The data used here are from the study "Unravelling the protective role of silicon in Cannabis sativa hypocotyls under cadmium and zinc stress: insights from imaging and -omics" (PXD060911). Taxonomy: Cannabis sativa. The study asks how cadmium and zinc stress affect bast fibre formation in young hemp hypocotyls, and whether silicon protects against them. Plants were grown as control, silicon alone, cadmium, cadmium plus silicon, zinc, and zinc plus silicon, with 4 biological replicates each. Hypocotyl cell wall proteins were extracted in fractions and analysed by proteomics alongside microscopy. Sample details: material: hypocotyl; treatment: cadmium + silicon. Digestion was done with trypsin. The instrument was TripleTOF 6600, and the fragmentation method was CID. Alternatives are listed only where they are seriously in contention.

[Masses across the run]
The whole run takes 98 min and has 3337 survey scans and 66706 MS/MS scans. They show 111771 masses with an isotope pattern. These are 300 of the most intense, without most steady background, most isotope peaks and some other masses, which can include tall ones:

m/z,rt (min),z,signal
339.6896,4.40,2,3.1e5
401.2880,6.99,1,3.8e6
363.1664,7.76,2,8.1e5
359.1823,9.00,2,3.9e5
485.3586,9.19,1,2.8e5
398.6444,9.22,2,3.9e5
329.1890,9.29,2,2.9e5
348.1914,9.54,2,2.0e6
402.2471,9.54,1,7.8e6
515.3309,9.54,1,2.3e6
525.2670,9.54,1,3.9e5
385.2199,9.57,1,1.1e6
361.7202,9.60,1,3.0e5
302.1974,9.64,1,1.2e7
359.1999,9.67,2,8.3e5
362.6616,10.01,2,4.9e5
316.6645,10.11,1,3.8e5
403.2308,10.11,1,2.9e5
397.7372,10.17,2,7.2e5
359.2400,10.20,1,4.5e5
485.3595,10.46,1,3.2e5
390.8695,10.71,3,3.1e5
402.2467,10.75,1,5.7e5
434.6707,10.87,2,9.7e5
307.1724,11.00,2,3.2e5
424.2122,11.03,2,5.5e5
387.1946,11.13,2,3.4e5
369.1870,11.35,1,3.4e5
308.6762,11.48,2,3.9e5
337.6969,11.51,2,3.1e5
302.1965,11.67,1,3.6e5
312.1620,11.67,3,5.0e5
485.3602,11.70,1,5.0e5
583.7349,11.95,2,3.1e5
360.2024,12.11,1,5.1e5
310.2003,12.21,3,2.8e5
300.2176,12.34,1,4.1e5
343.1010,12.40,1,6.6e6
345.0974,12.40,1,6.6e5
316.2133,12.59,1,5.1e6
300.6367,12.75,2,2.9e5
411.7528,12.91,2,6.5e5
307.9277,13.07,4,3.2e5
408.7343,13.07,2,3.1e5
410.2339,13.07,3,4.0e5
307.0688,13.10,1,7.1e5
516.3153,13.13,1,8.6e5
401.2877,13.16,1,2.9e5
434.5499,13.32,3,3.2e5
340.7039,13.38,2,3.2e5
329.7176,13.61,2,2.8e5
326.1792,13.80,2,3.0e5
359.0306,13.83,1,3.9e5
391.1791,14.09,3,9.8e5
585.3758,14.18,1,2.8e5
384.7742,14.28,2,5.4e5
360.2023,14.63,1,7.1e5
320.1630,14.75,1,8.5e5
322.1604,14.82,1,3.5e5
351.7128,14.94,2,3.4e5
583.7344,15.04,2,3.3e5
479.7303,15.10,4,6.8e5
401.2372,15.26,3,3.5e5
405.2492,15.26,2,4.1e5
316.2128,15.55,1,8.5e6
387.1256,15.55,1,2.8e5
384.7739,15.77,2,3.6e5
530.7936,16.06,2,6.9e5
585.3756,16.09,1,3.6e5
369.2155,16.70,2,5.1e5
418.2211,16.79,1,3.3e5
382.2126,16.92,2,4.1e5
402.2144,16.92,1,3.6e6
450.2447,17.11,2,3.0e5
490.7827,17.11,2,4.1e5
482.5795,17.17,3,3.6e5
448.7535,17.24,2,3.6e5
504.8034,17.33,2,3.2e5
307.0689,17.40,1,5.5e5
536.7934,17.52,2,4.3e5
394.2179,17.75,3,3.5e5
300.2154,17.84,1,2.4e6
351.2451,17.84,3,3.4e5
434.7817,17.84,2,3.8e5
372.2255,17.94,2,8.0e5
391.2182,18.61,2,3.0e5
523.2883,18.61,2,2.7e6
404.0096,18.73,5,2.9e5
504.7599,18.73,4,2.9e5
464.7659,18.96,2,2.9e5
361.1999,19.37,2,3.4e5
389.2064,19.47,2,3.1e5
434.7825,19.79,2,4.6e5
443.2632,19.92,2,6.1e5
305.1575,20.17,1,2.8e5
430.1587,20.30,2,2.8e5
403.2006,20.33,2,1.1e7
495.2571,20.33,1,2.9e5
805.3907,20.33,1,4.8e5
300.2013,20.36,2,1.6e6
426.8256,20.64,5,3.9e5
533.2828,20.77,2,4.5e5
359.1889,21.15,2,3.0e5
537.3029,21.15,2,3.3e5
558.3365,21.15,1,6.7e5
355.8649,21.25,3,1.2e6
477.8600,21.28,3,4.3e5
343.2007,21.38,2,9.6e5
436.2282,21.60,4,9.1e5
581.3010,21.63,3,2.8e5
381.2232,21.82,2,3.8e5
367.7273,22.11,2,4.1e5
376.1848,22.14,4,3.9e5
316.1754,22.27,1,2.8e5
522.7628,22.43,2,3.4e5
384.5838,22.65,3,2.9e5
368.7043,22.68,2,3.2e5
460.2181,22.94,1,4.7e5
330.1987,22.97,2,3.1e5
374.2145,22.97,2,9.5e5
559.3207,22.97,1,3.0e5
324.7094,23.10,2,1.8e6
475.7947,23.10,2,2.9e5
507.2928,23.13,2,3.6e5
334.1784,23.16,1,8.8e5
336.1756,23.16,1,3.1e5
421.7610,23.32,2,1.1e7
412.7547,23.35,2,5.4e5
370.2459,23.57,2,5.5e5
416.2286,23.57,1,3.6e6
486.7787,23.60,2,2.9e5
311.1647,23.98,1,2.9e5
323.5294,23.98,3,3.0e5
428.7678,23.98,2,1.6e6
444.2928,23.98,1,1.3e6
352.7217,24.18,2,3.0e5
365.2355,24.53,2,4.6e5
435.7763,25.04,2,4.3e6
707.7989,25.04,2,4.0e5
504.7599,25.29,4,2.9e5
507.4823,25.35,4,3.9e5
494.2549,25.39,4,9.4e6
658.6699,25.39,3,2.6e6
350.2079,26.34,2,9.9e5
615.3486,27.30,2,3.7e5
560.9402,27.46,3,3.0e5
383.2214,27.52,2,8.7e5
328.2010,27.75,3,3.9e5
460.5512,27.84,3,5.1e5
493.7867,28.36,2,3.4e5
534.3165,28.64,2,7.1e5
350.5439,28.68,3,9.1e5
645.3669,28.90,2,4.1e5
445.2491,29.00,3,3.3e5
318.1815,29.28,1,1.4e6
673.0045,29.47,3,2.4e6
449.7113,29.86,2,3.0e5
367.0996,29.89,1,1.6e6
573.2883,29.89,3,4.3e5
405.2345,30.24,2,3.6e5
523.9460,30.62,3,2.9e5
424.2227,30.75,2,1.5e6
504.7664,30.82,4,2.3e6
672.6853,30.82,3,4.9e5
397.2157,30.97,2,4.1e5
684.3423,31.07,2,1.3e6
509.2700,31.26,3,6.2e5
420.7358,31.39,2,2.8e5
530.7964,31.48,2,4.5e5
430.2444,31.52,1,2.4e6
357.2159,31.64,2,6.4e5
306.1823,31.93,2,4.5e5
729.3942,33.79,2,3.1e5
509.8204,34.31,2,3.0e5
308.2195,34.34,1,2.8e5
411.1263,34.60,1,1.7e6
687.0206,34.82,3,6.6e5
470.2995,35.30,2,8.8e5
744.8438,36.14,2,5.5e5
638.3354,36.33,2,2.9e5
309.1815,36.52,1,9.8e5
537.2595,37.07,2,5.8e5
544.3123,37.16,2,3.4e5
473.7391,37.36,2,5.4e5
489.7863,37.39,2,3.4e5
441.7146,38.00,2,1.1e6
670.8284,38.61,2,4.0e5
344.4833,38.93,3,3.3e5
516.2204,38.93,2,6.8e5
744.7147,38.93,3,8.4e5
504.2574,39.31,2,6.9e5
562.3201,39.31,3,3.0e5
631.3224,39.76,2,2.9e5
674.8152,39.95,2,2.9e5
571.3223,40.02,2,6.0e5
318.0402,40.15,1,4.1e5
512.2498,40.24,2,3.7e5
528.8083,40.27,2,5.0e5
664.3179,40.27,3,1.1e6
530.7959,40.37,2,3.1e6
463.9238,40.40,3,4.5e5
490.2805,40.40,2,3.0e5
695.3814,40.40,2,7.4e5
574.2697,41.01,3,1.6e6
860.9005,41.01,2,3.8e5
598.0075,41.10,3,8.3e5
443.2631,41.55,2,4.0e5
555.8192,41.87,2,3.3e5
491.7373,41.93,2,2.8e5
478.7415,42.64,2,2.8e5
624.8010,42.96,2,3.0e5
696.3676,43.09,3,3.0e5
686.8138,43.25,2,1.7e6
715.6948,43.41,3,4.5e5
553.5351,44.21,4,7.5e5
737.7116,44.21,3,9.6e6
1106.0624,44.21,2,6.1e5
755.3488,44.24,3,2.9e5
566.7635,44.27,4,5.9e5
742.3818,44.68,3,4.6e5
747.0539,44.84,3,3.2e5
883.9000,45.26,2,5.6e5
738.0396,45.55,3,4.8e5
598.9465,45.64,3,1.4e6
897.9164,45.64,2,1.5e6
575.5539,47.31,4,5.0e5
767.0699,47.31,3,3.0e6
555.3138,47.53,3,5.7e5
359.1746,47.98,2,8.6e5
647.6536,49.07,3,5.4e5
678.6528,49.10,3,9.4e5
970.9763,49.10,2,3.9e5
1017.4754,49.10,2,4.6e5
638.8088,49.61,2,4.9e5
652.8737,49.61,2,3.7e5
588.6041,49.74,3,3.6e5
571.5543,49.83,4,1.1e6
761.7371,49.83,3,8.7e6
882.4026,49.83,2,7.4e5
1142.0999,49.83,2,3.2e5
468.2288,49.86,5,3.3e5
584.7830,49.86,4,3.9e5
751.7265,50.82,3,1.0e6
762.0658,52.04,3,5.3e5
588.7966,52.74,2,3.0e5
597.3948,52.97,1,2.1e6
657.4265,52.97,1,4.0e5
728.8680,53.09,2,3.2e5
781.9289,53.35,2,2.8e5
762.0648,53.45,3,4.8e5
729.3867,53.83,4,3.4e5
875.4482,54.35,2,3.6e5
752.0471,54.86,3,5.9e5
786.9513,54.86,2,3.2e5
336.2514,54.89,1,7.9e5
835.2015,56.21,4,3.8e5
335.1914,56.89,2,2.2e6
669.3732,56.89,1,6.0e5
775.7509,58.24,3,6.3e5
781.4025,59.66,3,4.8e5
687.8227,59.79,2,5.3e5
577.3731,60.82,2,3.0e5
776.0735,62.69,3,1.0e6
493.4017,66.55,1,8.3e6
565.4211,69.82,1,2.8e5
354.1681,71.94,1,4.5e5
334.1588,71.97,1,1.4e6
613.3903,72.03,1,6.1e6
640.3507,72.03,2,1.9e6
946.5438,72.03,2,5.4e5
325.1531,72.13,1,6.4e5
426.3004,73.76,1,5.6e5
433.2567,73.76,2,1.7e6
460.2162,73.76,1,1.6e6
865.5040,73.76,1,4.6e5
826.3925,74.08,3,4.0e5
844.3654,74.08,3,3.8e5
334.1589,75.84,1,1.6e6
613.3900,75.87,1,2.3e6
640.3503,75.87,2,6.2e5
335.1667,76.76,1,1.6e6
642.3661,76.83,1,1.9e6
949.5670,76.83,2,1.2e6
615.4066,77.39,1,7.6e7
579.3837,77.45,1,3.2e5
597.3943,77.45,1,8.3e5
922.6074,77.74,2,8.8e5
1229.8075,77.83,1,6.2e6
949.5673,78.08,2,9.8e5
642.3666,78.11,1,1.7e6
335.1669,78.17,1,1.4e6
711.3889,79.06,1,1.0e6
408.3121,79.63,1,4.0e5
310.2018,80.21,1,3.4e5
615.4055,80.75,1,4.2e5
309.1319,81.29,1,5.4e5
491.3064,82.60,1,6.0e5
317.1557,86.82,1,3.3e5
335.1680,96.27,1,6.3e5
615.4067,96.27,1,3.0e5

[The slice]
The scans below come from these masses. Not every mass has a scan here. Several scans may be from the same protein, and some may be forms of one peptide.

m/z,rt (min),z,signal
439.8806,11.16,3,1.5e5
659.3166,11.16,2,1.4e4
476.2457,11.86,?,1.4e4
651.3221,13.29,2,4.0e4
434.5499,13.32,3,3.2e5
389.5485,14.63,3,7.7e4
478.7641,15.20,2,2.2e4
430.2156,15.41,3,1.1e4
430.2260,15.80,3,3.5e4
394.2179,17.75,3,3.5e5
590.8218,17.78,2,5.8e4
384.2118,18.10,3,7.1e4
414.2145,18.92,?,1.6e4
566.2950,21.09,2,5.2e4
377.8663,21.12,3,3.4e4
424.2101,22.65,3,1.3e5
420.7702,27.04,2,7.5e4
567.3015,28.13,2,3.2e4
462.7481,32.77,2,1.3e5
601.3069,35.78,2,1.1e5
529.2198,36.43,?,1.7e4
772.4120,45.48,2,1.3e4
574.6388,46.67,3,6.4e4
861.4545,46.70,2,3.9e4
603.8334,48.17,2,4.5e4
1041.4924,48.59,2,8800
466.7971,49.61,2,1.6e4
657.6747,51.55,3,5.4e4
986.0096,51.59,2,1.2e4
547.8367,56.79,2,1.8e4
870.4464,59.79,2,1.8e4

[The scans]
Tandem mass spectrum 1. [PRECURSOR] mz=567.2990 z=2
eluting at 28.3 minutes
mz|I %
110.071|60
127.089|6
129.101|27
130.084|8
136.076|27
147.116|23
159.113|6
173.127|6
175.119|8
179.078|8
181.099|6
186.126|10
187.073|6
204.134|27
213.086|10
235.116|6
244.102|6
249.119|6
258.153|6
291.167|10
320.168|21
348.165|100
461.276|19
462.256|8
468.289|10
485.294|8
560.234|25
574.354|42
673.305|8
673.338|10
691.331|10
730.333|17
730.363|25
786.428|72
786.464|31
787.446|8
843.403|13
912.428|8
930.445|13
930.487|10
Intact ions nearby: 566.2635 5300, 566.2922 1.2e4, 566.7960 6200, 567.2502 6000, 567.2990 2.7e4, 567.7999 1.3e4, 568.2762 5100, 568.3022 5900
Interpretation: (pyro)-QVHPDIGISGK - 0.99
From: Histone H2B (G4B88_026635, A0A7J6GR20)
Assigned peaks:
110.071,Imm-H
129.101,y1-H2O
130.084,y1-NH3
147.116,y1
186.126,y2-H2O
204.134,y2
291.167,y3
320.168,a3
348.165,b3
461.276,y5
462.256,y9++
574.354,y6
673.338,b6
730.363,b7
786.428,y8
930.487,b9

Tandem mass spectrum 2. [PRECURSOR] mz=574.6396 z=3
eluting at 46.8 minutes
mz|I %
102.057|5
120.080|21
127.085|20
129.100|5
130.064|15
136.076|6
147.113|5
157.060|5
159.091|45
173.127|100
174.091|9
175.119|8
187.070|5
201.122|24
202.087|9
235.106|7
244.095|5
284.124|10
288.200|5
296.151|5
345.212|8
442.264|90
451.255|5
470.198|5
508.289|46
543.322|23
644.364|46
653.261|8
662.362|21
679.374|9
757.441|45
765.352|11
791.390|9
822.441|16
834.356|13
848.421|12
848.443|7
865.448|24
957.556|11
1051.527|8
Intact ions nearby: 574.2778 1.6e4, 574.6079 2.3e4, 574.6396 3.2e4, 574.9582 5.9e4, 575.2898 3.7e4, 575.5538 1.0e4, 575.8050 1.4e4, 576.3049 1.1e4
Interpretation: SIFSSDQSLLTTPPTK - 0.99
From: Peroxidase (LOC115723402, A0A803NKV4)
Assigned peaks:
120.080,Imm-F
129.100,y1-H2O
147.113,y1
173.127,a2
201.122,b2
235.106,FS internal
345.212,y3
442.264,y4
543.322,y5
644.364,y6
757.441,y7
765.352,b7
834.356,b8-H2O
957.556,y9

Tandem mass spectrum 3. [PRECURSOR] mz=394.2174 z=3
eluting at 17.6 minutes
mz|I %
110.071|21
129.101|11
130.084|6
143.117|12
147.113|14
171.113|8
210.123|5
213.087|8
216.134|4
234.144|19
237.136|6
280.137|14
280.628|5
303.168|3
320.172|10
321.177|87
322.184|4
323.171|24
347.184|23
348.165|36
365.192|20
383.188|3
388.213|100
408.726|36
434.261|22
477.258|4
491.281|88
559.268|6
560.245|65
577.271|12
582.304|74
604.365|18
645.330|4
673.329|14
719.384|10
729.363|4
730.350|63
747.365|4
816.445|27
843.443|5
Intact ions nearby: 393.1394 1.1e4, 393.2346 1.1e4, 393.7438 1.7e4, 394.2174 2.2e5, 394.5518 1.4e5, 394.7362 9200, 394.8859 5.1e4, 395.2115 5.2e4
Interpretation: QVHPDIGISSK - 0.99
From: a variant or close relative of Histone H2B (G4B88_026635, A0A7J6GR20)
Assigned peaks:
110.071,Imm-H
129.101,y1-H2O
130.084,y1-NH3
143.117,IG-CO internal
147.113,y1
171.113,IG internal
210.123,b2-H2O
213.087,PD internal
216.134,y2-H2O
234.144,y2
237.136,VH internal
280.137,b5-H2O++
280.628,b5-NH3++
303.168,y3-H2O
321.177,y3
347.184,b3-H2O
348.165,b3-NH3
365.192,b3
388.213,parent-H2O+++
408.726,y8++
434.261,y4
477.258,y9++
491.281,y5
560.245,b5-NH3
577.271,b5
604.365,y6
673.329,b6-NH3
729.363,b7-H2O
730.350,b7-NH3
816.445,y8
843.443,b8-NH3

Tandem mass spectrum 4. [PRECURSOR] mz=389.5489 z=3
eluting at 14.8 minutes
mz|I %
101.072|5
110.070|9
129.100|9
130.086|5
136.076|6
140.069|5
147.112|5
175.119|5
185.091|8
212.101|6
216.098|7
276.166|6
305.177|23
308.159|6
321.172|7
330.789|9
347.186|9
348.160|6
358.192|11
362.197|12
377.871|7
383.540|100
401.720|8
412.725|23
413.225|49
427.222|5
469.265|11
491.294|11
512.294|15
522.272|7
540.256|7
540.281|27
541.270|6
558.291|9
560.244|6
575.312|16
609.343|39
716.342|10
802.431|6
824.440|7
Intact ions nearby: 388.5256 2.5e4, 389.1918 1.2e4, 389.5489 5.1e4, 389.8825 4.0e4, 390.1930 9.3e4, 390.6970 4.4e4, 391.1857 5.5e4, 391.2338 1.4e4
Interpretation: QVHPDVGISSK - 0.25
From: a variant or close relative of Histone H2B (G4B88_026635, A0A7J6GR20), if the peptide is right
Assigned peaks:
101.072,a1
110.070,Imm-H
129.100,y1-H2O
130.086,y1-NH3
147.112,y1
321.172,y3
347.186,b3-H2O
348.160,b3-NH3
383.540,parent-H2O+++
401.720,y8++
560.244,b5-NH3
716.342,b7-NH3
802.431,y8

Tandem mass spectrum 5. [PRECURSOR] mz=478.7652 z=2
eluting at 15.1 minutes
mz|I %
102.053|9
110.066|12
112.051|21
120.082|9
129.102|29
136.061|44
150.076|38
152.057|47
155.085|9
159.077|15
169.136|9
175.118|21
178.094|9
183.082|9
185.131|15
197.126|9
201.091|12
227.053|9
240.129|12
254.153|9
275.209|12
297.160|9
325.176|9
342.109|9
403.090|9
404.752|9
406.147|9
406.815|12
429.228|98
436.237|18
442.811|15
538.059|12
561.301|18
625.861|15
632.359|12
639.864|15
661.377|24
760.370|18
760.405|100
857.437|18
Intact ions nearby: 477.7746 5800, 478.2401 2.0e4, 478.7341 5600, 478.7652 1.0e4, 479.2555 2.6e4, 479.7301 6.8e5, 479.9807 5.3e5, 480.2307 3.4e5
Interpretation: VPGAAEASVR - 0.98
From: Ribonuclease (F8388_003938, A0A7J6GP72)
Assigned peaks:
169.136,a2
175.118,y1
197.126,b2
254.153,b3
429.228,y9++
561.301,y5
760.405,y8
857.437,y9

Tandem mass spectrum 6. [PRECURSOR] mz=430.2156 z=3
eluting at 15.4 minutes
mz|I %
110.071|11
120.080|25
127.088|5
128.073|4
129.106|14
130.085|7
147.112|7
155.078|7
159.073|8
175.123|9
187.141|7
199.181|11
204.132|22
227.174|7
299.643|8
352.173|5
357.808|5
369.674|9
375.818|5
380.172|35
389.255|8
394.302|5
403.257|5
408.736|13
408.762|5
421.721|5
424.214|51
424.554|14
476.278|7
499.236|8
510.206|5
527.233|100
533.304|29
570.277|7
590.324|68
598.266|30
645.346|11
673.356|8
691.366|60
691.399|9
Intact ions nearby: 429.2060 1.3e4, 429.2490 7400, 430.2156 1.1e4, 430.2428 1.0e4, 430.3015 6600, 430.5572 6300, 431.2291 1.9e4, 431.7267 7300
Interpretation: HGANFATGGSTIR - 0.90
From: GDSL esterase/lipase (G4B88_007312, A0A7J6FUB8)
Assigned peaks:
110.071,Imm-H
120.080,Imm-F
299.643,b6++
352.173,a4
369.674,b8-H2O++
380.172,b4
389.255,y3
424.214,parent-H2O+++
476.278,y4
499.236,a5
510.206,b5-NH3
527.233,b5
533.304,y5
570.277,a6
590.324,y6
598.266,b6
673.356,y7-H2O
691.366,y7

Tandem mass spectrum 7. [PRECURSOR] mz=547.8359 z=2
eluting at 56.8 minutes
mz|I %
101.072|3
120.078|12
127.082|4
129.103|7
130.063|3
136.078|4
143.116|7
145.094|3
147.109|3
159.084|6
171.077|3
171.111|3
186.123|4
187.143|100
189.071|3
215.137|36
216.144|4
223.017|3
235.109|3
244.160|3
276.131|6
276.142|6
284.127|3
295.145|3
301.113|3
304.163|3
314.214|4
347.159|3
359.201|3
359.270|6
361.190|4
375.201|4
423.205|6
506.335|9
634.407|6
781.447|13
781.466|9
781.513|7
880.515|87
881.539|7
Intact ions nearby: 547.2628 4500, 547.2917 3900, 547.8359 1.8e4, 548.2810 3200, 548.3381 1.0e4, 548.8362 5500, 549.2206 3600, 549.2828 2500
Interpretation: TLVFQFLVK - 0.75
From: Calreticulin (F8388_009913, A0A7J6HB83), if the peptide is right
Assigned peaks:
101.072,Imm-Q
120.078,Imm-F
129.103,y1-H2O
187.143,a2
215.137,b2
314.214,b3
359.270,y3
375.201,VFQ internal
423.205,FQF internal
506.335,y4
781.466,y6
880.515,y7

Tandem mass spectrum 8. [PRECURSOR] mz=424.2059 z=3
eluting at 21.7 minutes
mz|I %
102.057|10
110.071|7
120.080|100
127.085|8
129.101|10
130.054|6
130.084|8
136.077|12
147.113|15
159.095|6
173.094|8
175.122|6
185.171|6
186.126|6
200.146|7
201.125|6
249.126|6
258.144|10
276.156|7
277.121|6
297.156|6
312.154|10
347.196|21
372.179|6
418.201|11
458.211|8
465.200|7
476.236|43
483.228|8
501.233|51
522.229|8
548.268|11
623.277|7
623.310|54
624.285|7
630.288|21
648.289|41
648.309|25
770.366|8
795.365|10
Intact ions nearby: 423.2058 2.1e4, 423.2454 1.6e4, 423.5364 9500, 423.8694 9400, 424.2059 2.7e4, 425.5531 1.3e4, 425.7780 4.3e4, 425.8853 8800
Interpretation: KGEGEFFEAEK - 0.99
From: Large ribosomal subunit protein uL6 N-terminal domain-containing protein (F8388_016014, A0A7J6FUN3)
Assigned peaks:
102.057,Imm-E
120.080,Imm-F
129.101,y1-H2O
130.084,y1-NH3
147.113,y1
186.126,b2
249.126,EF-CO internal
258.144,y2-H2O
276.156,y2
277.121,EF internal
297.156,b3-H2O
312.154,y5++
347.196,y3
418.201,parent-H2O+++
476.236,y4
483.228,b5-H2O
501.233,b5
623.310,y5
630.288,b6-H2O
648.289,b6
770.366,y6
795.365,b7

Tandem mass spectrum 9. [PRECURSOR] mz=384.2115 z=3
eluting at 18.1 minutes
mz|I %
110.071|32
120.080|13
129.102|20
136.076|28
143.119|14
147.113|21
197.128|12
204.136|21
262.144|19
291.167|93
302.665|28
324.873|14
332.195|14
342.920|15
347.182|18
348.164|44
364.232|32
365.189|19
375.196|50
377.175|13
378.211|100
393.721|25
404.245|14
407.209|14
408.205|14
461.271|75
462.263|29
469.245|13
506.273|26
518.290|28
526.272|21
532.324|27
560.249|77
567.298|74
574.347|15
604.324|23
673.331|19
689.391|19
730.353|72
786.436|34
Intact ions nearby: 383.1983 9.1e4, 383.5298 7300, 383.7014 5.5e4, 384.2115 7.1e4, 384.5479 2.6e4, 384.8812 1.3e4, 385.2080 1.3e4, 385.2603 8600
Compared with scan 1, the neutral mass is about 17.03 Da heavier. Recurring here: scan 1's y1, y2, y3, y5, y6 and y8. Moved by the same mass: that scan's b3 to 365.189.
Interpretation: QVHPDIGISGK - 0.99
From: Histone H2B (G4B88_026635, A0A7J6GR20)
Assigned peaks:
110.071,Imm-H
129.102,y1-H2O
147.113,y1
204.136,y2
291.167,y3
347.182,b3-H2O
348.164,b3-NH3
365.189,b3
378.211,parent-H2O+++
393.721,y8++
404.245,y4
461.271,y5
560.249,b5-NH3
574.347,y6
673.331,b6-NH3
689.391,y7
730.353,b7-NH3
786.436,y8

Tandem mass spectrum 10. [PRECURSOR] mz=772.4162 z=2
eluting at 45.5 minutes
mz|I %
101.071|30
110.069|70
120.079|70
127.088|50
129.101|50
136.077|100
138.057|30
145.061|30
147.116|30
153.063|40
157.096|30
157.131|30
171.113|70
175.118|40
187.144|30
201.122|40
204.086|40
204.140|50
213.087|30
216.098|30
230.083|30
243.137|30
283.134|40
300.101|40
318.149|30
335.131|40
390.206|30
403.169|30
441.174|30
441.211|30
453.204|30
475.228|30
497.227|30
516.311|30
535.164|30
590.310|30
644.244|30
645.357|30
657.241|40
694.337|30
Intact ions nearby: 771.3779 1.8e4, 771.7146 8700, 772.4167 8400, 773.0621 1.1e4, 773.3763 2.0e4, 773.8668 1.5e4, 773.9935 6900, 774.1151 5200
Interpretation: VALTDNSVVEQALGK - 0.70
From: Ribosomal protein L7 (F8388_007425, A0A7J6F4E5), if the peptide is right
Assigned peaks:
101.071,Imm-Q
129.101,y1-H2O
147.116,y1
171.113,b2
516.311,y5
645.357,y6

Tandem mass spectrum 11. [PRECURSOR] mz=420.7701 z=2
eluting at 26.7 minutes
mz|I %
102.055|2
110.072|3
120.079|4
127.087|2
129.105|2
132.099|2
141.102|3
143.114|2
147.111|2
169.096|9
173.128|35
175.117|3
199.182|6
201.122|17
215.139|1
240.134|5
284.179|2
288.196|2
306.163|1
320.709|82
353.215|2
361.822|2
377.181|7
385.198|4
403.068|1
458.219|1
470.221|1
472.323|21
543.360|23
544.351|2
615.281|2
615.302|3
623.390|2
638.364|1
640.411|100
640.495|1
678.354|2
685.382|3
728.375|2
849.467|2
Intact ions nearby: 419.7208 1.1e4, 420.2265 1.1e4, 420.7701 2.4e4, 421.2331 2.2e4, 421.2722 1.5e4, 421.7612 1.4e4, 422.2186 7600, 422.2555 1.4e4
Interpretation: TVPAALLR - 0.98
From: Peroxidase (LOC115723402, A0A803NKV4)
Assigned peaks:
141.102,PA-CO internal
169.096,PA internal
173.128,a2
175.117,y1
201.122,b2
240.134,PAA internal
320.709,y6++
353.215,PAAL internal
472.323,y4
543.360,y5
623.390,y6-NH3
640.411,y6

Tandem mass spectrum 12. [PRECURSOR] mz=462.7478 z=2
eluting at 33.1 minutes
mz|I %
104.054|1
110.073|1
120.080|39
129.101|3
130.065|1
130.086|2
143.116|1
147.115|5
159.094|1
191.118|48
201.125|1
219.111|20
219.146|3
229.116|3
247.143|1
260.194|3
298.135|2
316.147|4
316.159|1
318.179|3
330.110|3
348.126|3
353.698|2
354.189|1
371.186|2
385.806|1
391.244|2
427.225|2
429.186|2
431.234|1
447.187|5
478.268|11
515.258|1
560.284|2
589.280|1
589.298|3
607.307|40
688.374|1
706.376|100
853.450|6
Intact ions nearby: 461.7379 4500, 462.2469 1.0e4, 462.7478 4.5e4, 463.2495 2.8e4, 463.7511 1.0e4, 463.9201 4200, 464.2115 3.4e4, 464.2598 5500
Interpretation: AFVESMIK - 0.99
From: Peroxidase (LOC115723402, A0A803NKV4)
Assigned peaks:
104.054,Imm-M
120.080,Imm-F
129.101,y1-H2O
130.086,y1-NH3
147.115,y1
191.118,a2
219.111,b2
219.146,FV-CO internal
229.116,VE internal
247.143,FV internal
260.194,y2
316.147,VES internal
318.179,b3
353.698,y6++
391.244,y3
427.225,y7++
447.187,VESM internal
478.268,y4
589.298,y5-H2O
607.307,y5
688.374,y6-H2O
706.376,y6
853.450,y7

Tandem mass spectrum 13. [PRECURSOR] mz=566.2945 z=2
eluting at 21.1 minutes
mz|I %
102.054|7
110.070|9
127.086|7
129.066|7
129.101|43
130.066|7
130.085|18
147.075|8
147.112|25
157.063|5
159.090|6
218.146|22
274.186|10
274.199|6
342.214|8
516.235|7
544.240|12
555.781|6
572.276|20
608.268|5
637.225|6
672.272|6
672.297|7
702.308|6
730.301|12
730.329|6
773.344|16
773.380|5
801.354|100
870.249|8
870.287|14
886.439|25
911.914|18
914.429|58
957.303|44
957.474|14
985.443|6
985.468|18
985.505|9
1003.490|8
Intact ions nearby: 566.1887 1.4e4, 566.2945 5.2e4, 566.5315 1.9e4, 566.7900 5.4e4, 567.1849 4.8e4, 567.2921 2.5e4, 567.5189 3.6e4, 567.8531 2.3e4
Interpretation: REEEWALAK - 0.99
From: Ribosomal protein L7 (F8388_007425, A0A7J6F4E5)
Assigned peaks:
102.054,Imm-E
129.101,y1-H2O
130.085,y1-NH3
147.112,y1
159.090,Imm-W
218.146,y2
516.235,a4
544.240,b4
730.329,b5
801.354,b6
886.439,a7
914.429,b7
957.474,y8-H2O
985.468,b8

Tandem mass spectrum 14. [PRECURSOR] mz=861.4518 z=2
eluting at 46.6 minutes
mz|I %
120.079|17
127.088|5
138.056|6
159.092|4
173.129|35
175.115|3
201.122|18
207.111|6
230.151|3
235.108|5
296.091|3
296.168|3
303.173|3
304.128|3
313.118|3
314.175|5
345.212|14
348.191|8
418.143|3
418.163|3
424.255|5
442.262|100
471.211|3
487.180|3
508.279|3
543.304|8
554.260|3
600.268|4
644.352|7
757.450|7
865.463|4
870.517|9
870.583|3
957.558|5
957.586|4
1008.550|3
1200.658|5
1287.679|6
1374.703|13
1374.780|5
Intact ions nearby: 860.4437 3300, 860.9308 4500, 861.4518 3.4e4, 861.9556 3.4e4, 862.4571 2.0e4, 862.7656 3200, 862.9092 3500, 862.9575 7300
The same neutral mass as scan 2, in a different charge state and at about the same time. Recurring here: that scan's b2, y3, y4, y6, y7 and y9.
Interpretation: SIFSSDQSLLTTPPTK - 0.99
From: Peroxidase (LOC115723402, A0A803NKV4)
Assigned peaks:
120.079,Imm-F
173.129,a2
201.122,b2
207.111,FS-CO internal
230.151,y2-H2O
235.108,FS internal
345.212,y3
348.191,b3
424.255,y4-H2O
442.262,y4
543.304,y5
644.352,y6
757.450,y7
870.517,y8
957.558,y9
1200.658,y11
1287.679,y12
1374.703,y13

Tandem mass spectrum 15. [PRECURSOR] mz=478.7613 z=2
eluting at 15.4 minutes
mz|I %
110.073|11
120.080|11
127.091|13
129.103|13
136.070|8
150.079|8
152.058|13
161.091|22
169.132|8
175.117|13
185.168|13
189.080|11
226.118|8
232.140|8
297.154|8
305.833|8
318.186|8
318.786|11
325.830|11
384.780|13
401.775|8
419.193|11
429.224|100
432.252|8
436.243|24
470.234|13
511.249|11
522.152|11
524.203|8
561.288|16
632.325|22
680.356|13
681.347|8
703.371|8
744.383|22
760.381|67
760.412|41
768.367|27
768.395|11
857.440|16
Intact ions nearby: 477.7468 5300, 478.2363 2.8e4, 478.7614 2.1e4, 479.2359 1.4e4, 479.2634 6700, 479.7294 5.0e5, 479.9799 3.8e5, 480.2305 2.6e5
Same precursor as scan 5 and at about the same time. Shared peaks include scan 5's y1, y5, y9 and y9++.
Interpretation: VPGAAEASVR - 0.99
From: Ribonuclease (F8388_003938, A0A7J6GP72)
Assigned peaks:
169.132,a2
175.117,y1
226.118,PGA internal
297.154,PGAA internal
429.224,y9++
432.252,y4
561.288,y5
632.325,y6
703.371,y7
760.381,y8
857.440,y9

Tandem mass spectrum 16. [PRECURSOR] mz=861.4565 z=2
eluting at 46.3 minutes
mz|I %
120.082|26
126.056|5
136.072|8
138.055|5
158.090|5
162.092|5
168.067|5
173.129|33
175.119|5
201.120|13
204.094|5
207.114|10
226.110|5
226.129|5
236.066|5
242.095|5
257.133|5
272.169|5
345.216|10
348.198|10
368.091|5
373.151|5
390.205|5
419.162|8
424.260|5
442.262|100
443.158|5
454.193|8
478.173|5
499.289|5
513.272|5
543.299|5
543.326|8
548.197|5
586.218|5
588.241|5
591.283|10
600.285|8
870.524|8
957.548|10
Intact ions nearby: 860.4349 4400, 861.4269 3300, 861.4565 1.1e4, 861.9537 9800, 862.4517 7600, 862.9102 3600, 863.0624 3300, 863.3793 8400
The same neutral mass as scan 2, in a different charge state and at about the same time. The peaks in common include scan 2's b2, y3, y4 and y9.
Interpretation: SIFSSDQSLLTTPPTK - 0.90
From: Peroxidase (LOC115723402, A0A803NKV4)
Assigned peaks:
120.082,Imm-F
173.129,a2
201.120,b2
345.216,y3
348.198,b3
424.260,y4-H2O
442.262,y4
543.299,y5
870.524,y8
957.548,y9

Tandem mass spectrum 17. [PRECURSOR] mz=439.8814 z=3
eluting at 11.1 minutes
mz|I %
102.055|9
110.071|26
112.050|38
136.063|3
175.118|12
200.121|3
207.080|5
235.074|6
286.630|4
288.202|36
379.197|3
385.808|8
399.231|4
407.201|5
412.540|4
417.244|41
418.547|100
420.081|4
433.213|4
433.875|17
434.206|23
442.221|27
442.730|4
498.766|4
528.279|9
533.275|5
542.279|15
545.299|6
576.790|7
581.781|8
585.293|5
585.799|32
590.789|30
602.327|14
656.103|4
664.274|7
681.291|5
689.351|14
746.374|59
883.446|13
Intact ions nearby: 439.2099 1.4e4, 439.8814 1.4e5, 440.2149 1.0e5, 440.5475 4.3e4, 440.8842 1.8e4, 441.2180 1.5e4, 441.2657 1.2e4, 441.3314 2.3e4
Interpretation: M(ox)SSIHGSGQEIR - 0.99
From: Peroxidase (LOC115723402, A0A803NKV4)
Assigned peaks:
102.055,Imm-E
110.071,Imm-H
175.118,y1
200.121,y3-H2O++
207.080,a2
235.074,b2
286.630,b5++
288.202,y2
399.231,y3-H2O
417.244,y3
418.547,parent-CH4SO+++
433.213,y8-H2O++
433.875,parent-H2O+++
434.206,parent-NH3+++
442.221,y8++
498.766,y9++
528.279,y4-NH3
533.275,y10-H2O++
542.279,y10++
545.299,y4
576.790,y11-H2O++
585.293,y5-NH3
585.799,y11++
602.327,y5
689.351,y6
746.374,y7
883.446,y8

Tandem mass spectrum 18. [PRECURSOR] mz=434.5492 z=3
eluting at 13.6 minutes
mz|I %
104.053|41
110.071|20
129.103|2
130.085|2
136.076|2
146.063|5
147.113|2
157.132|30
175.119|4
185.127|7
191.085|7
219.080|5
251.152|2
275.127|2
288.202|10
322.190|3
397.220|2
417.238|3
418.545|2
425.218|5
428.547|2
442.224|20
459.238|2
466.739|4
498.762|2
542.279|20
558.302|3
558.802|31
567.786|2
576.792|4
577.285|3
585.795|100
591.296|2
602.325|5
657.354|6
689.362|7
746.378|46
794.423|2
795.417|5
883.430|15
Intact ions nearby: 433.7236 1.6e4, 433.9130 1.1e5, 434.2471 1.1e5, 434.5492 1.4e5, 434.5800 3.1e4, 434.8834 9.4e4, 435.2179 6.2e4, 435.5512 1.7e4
Compared with scan 17, this peptide measures about 16.00 Da lighter. The peaks in common include scan 17's y5, y6, y7, y8, y8++, y9++, y10++ and y11++. Shifted by that mass: scan 17's b2 to 219.080.
Interpretation: MSSIHGSGQEIR - 0.99
From: Peroxidase (LOC115723402, A0A803NKV4)
Assigned peaks:
104.053,Imm-M
110.071,Imm-H
175.119,y1
191.085,a2
219.080,b2
251.152,IH internal
288.202,y2
417.238,y3
428.547,parent-H2O+++
442.224,y8++
498.762,y9++
542.279,y10++
576.792,y11-H2O++
577.285,y11-NH3++
585.795,y11++
602.325,y5
689.362,y6
746.378,y7
883.430,y8

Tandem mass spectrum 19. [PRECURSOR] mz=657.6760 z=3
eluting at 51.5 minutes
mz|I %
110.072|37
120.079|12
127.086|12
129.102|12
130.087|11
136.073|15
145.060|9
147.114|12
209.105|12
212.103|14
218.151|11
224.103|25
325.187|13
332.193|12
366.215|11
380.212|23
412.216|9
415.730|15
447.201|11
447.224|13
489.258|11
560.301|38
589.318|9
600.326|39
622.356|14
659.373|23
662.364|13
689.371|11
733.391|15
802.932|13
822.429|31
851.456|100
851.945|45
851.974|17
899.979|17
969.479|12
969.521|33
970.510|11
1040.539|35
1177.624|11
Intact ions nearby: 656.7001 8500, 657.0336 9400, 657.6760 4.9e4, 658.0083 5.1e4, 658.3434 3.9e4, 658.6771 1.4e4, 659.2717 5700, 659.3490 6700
Interpretation: DGPPNISLHAFYVIDNAK - 0.99
From: Peroxidase (LOC115723402, A0A803NKV4)
Assigned peaks:
110.072,Imm-H
120.079,Imm-F
129.102,y1-H2O
130.087,y1-NH3
136.073,Imm-Y
145.060,a2
147.114,y1
209.105,HA internal
212.103,PN internal
218.151,y2
325.187,PNI internal
332.193,y3
447.224,y4
560.301,y5
600.326,y16+++
622.356,PPNISL internal
659.373,y6
662.364,PNISLH internal
689.371,y12++
802.932,y14++
822.429,y7
851.456,y15++
899.979,y16++
969.521,y8
1040.539,y9

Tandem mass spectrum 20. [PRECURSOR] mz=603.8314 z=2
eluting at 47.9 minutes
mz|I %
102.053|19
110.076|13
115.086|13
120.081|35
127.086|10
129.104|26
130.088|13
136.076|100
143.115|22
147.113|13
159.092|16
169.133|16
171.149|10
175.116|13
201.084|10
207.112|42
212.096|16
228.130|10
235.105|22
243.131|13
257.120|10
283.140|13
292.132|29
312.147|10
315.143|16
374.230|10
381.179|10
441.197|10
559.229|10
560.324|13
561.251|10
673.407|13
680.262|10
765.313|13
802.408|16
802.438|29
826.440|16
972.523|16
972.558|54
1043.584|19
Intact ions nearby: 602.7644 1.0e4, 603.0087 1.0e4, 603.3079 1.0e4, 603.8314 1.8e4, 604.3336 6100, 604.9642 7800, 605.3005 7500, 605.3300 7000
Interpretation: YAGIELWQVK - 0.99
From: Calreticulin (F8388_009913, A0A7J6HB83)
Assigned peaks:
129.104,y1-H2O
130.088,y1-NH3
136.076,Imm-Y
147.113,y1
159.092,Imm-W
207.112,a2
235.105,b2
292.132,b3
560.324,y4
673.407,y5
802.438,y6
972.558,y8
1043.584,y9

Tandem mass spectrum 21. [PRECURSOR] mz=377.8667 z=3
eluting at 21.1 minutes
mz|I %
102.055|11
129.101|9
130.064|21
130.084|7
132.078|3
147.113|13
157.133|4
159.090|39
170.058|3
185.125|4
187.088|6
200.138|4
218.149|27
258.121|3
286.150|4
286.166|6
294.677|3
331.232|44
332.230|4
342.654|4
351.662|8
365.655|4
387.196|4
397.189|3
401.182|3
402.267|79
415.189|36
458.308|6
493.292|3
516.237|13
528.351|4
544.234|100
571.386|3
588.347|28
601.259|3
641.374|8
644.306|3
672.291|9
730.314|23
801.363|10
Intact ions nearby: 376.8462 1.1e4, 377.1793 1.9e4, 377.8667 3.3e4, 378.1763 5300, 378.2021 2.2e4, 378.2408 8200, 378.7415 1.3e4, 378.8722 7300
Same neutral mass as scan 13, in a different charge state and at about the same time. The peaks in common include that scan's b4, b5, b6, y1 and y2.
Interpretation: REEEWALAK - 0.99
From: Ribosomal protein L7 (F8388_007425, A0A7J6F4E5)
Assigned peaks:
102.055,Imm-E
129.101,y1-H2O
130.084,y1-NH3
147.113,y1
159.090,Imm-W
200.138,y2-H2O
218.149,y2
258.121,WA internal
286.150,b2
286.166,y5-NH3++
294.677,y5++
331.232,y3
365.655,b5++
387.196,a3
397.189,b3-H2O
401.182,b6++
402.267,y4
415.189,b3
516.237,a4
544.234,b4
588.347,y5
730.314,b5
801.363,b6

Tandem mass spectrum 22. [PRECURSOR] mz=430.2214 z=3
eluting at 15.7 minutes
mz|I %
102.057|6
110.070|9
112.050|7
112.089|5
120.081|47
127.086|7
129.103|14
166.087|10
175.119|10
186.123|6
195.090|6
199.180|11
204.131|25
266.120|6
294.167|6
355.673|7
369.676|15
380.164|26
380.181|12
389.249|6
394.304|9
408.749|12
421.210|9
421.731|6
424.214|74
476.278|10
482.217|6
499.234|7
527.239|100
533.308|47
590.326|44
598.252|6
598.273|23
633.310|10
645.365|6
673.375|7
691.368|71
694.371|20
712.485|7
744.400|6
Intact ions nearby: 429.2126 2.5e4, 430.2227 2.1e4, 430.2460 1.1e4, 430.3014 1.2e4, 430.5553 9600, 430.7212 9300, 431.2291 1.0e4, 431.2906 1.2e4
Same precursor as scan 6 and at about the same time. Shared peaks include that scan's b4, b5, b6, y3, y4, y5, y6 and y7.
Interpretation: HGANFATGGSTIR - 0.99
From: GDSL esterase/lipase (G4B88_007312, A0A7J6FUB8)
Assigned peaks:
110.070,Imm-H
120.081,Imm-F
175.119,y1
186.123,y3-H2O++
195.090,b2
266.120,b3
369.676,b8-H2O++
380.164,b4
389.249,y3
424.214,parent-H2O+++
476.278,y4
527.239,b5
533.308,y5
590.326,y6
598.273,b6
673.375,y7-H2O
691.368,y7
744.400,y8-H2O

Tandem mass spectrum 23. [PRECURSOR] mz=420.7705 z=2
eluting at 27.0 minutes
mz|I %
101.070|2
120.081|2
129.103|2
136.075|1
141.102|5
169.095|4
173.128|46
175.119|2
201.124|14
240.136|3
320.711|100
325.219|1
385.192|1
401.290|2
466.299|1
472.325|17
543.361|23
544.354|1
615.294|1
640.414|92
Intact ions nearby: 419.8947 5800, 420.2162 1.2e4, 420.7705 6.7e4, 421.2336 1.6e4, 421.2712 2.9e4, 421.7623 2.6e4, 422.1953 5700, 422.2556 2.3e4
The same precursor as scan 11 and at about the same time. Shared peaks include scan 11's b2, y1, y4, y5, y6 and y6++.
Interpretation: TVPAALLR - 0.99
From: Peroxidase (LOC115723402, A0A803NKV4)
Assigned peaks:
141.102,PA-CO internal
169.095,PA internal
173.128,a2
175.119,y1
201.124,b2
240.136,PAA internal
320.711,y6++
401.290,y3
472.325,y4
543.361,y5
640.414,y6

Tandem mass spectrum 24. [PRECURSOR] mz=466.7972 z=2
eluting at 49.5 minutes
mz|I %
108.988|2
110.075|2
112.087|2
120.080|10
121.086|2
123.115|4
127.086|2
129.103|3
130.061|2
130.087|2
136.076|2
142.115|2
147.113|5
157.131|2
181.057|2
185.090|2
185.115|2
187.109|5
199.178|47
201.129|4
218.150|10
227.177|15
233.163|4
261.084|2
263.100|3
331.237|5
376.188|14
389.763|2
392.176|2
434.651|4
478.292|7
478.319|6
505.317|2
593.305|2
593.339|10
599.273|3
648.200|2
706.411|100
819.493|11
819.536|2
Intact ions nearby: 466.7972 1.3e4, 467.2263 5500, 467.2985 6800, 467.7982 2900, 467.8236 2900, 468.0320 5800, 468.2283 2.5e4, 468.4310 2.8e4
Interpretation: LIIDFIAK - 0.98
From: GDSL esterase/lipase (G4B88_007312, A0A7J6FUB8)
Assigned peaks:
120.080,Imm-F
129.103,y1-H2O
130.087,y1-NH3
147.113,y1
199.178,a2
218.150,y2
227.177,b2
331.237,y3
376.188,IDF internal
593.339,y5
706.411,y6
819.493,y7

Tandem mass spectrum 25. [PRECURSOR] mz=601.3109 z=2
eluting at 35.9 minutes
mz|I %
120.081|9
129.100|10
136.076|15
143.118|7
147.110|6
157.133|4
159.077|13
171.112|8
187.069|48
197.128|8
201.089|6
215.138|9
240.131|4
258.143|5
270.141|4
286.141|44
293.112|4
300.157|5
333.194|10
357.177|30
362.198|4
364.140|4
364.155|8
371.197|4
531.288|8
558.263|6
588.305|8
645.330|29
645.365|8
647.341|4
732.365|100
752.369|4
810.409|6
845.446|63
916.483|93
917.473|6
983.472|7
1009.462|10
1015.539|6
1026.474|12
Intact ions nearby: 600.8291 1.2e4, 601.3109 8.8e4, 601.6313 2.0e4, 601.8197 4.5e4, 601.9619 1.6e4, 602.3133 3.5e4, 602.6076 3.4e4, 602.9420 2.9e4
Interpretation: DAVALSGGPTWK - 0.90
From: Peroxidase (LOC115723402, A0A803NKV4)
Assigned peaks:
129.100,y1-H2O
143.118,AV-CO internal
147.110,y1
159.077,a2
171.112,AV internal
187.069,b2
258.143,a3
286.141,b3
333.194,y2
357.177,b4
531.288,y4
588.305,y5
645.330,y6
732.365,y7
845.446,y8
916.483,y9
1015.539,y10

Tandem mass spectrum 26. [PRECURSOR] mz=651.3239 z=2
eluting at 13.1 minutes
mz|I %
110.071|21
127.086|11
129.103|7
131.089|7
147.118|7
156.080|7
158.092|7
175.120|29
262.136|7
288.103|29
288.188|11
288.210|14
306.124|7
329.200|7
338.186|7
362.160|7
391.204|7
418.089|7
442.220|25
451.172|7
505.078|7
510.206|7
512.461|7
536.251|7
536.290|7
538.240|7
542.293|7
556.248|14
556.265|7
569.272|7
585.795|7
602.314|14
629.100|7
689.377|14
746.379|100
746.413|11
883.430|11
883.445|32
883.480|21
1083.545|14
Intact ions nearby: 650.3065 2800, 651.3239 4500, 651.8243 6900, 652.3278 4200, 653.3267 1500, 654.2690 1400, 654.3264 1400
The same neutral mass as scan 18, at another charge and at about the same time. Recurring here: that scan's y1, y5, y7, y8, y8++ and y11++.
Interpretation: MSSIHGSGQEIR - 0.98
From: Peroxidase (LOC115723402, A0A803NKV4)
Assigned peaks:
110.071,Imm-H
158.092,y1-NH3
175.120,y1
288.103,b3-H2O
442.220,y8++
538.240,b5-H2O
556.248,b5
585.795,y11++
602.314,y5
746.379,y7
883.445,y8
1083.545,y10

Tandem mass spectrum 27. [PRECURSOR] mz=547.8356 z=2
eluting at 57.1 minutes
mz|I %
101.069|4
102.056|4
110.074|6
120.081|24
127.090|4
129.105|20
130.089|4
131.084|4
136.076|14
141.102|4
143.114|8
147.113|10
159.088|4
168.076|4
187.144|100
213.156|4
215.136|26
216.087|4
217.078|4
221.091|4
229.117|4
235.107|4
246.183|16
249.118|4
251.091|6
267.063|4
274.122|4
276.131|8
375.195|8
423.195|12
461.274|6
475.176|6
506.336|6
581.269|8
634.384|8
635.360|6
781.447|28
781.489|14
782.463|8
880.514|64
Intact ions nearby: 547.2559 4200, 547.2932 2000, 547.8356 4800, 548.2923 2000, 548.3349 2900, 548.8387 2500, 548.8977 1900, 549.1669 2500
Interpretation: TLVFQFLVK - 0.99
From: Calreticulin (F8388_009913, A0A7J6HB83)
Assigned peaks:
101.069,Imm-Q
120.081,Imm-F
147.113,y1
187.144,a2
213.156,LV internal
215.136,b2
246.183,y2
276.131,FQ internal
461.274,b4
506.336,y4
634.384,y5
781.447,y6
880.514,y7

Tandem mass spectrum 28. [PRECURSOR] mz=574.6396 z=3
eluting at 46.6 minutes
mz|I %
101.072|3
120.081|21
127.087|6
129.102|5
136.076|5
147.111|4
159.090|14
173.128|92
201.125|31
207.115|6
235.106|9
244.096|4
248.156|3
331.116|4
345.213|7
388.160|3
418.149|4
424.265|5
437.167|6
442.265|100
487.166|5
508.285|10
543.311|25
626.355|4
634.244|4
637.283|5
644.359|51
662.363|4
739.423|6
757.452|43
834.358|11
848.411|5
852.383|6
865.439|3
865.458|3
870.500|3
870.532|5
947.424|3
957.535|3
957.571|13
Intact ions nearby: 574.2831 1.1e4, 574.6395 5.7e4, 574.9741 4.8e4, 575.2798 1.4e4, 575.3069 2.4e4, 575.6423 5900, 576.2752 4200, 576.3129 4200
The same precursor as scan 2 and at about the same time. Shared peaks include that scan's b2, y1, y3, y4, y5, y6, y7 and y9.
Interpretation: SIFSSDQSLLTTPPTK - 0.99
From: Peroxidase (LOC115723402, A0A803NKV4)
Assigned peaks:
101.072,Imm-Q
120.081,Imm-F
129.102,y1-H2O
147.111,y1
173.128,a2
201.125,b2
207.115,FS-CO internal
235.106,FS internal
248.156,y2
345.213,y3
437.167,FSSD internal
442.265,y4
543.311,y5
626.355,y6-H2O
637.283,b6
644.359,y6
739.423,y7-H2O
757.452,y7
834.358,b8-H2O
852.383,b8
870.532,y8
957.571,y9

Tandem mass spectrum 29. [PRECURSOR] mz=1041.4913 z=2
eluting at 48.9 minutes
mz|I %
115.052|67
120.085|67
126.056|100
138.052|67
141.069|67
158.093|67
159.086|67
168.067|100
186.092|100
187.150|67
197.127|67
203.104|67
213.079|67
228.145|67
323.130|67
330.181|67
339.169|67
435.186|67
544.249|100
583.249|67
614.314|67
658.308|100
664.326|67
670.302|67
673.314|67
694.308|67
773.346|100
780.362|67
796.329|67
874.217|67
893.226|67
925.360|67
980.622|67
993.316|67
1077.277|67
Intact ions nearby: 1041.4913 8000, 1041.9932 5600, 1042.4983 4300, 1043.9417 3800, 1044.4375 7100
Interpretation: NAGTTLDSTSTIFDNAYYK - 0.60
From: Peroxidase (LOC115723402, A0A803NKV4), if the peptide is right
Assigned peaks:
158.093,a2
658.308,y5
673.314,b7
773.346,y6

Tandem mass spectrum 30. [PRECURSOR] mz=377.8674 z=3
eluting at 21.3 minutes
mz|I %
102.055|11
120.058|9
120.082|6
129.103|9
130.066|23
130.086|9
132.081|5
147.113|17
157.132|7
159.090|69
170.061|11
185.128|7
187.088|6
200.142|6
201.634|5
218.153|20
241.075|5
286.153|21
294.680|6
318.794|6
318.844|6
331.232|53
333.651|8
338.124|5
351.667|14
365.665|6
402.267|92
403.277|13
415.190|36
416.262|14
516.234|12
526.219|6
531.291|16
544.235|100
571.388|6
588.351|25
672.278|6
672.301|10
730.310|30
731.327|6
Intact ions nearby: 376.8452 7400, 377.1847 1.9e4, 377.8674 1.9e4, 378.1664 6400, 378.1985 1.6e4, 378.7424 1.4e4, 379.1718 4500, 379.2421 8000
The same precursor as scan 21 and at about the same time. The peaks in common include that scan's b4, b5, y1, y2, y3, y4, y5 and y5++.
Interpretation: REEEWALAK - 0.99
From: Ribosomal protein L7 (F8388_007425, A0A7J6F4E5)
Assigned peaks:
102.055,Imm-E
129.103,y1-H2O
130.086,y1-NH3
147.113,y1
157.132,AL-CO internal
159.090,Imm-W
185.128,AL internal
218.153,y2
286.153,b2
294.680,y5++
331.232,y3
365.665,b5++
402.267,y4
415.190,b3
526.219,b4-H2O
544.235,b4
588.351,y5
730.310,b5

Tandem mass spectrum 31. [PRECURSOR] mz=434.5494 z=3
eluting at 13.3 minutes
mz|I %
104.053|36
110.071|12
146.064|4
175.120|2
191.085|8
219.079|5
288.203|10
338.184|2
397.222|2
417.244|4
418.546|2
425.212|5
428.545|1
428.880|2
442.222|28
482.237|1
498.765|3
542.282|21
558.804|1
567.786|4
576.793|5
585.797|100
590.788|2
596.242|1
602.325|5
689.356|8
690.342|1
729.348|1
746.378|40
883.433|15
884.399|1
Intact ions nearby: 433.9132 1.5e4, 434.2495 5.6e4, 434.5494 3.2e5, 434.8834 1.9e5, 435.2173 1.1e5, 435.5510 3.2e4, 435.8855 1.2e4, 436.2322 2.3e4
Same precursor as scan 18 and at about the same time. Recurring here: scan 18's y5, y6, y7, y8, y8++, y9++, y10++ and y11++.
Interpretation: MSSIHGSGQEIR - 0.99
From: Peroxidase (LOC115723402, A0A803NKV4)
Assigned peaks:
104.053,Imm-M
110.071,Imm-H
175.120,y1
191.085,a2
219.079,b2
288.203,y2
338.184,SIH internal
417.244,y3
425.212,SSIH internal
428.545,parent-H2O+++
442.222,y8++
498.765,y9++
542.282,y10++
576.793,y11-H2O++
585.797,y11++
602.325,y5
689.356,y6
729.348,y7-NH3
746.378,y7
883.433,y8

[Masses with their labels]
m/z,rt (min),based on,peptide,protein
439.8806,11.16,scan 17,M(ox)SSIHGSGQEIR,Peroxidase (A0A803NKV4)
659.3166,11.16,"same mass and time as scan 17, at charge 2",M(ox)SSIHGSGQEIR,Peroxidase (A0A803NKV4)
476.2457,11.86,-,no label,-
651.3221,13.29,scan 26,MSSIHGSGQEIR,Peroxidase (A0A803NKV4)
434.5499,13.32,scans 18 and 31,MSSIHGSGQEIR,Peroxidase (A0A803NKV4)
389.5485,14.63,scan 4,QVHPDVGISSK (only a guess),"a variant or close relative of Histone H2B (A0A7J6GR20), if the peptide is right"
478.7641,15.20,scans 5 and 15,VPGAAEASVR,Ribonuclease (A0A7J6GP72)
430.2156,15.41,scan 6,HGANFATGGSTIR,GDSL esterase/lipase (A0A7J6FUB8)
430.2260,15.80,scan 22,HGANFATGGSTIR,GDSL esterase/lipase (A0A7J6FUB8)
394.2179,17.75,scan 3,QVHPDIGISSK,a variant or close relative of Histone H2B (A0A7J6GR20)
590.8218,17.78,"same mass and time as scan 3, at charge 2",QVHPDIGISSK,a variant or close relative of Histone H2B (A0A7J6GR20)
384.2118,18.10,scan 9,QVHPDIGISGK,Histone H2B (A0A7J6GR20)
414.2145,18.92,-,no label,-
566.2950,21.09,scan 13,REEEWALAK,Ribosomal protein L7 (A0A7J6F4E5)
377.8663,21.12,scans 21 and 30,REEEWALAK,Ribosomal protein L7 (A0A7J6F4E5)
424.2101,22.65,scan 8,KGEGEFFEAEK,Large ribosomal subunit protein uL6 N-terminal domain-containing protein (A0A7J6FUN3)
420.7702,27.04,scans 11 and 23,TVPAALLR,Peroxidase (A0A803NKV4)
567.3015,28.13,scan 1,(pyro)-QVHPDIGISGK,Histone H2B (A0A7J6GR20)
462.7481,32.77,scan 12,AFVESMIK,Peroxidase (A0A803NKV4)
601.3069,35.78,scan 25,DAVALSGGPTWK,Peroxidase (A0A803NKV4)
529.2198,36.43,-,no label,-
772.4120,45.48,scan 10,VALTDNSVVEQALGK (uncertain),"Ribosomal protein L7 (A0A7J6F4E5), if the peptide is right"
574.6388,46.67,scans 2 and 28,SIFSSDQSLLTTPPTK,Peroxidase (A0A803NKV4)
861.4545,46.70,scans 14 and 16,SIFSSDQSLLTTPPTK,Peroxidase (A0A803NKV4)
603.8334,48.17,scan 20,YAGIELWQVK,Calreticulin (A0A7J6HB83)
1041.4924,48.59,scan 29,NAGTTLDSTSTIFDNAYYK (uncertain),"Peroxidase (A0A803NKV4), if the peptide is right"
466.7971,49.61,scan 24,LIIDFIAK,GDSL esterase/lipase (A0A7J6FUB8)
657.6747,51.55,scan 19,DGPPNISLHAFYVIDNAK,Peroxidase (A0A803NKV4)
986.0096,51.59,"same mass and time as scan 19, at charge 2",DGPPNISLHAFYVIDNAK,Peroxidase (A0A803NKV4)
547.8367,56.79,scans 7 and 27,TLVFQFLVK,Calreticulin (A0A7J6HB83)
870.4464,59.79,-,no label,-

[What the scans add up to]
- Scans 1, 3 and 9: 2 peptides of Histone H2B (G4B88_026635, A0A7J6GR20) or of its close relatives. Scan 4 may belong here too.
- Scans 2, 11, 12, 14, 16, 17, 18, 19, 23, 25, 26, 28 and 31: 6 peptides of Peroxidase (LOC115723402, A0A803NKV4). These scans cover residues 54-61, 89-106, 129-140, 262-277 and 293-312 of its 319 residues. Scan 29 may belong here too.
- Scans 6, 22 and 24: 2 peptides of GDSL esterase/lipase (G4B88_007312, A0A7J6FUB8). These scans cover residues 83-90 and 110-122 of its 1146 residues.
- Scans 20 and 27: 2 peptides of Calreticulin (F8388_009913, A0A7J6HB83). These scans cover residues 96-104 and 320-329 of its 422 residues. Scan 7 may belong here too.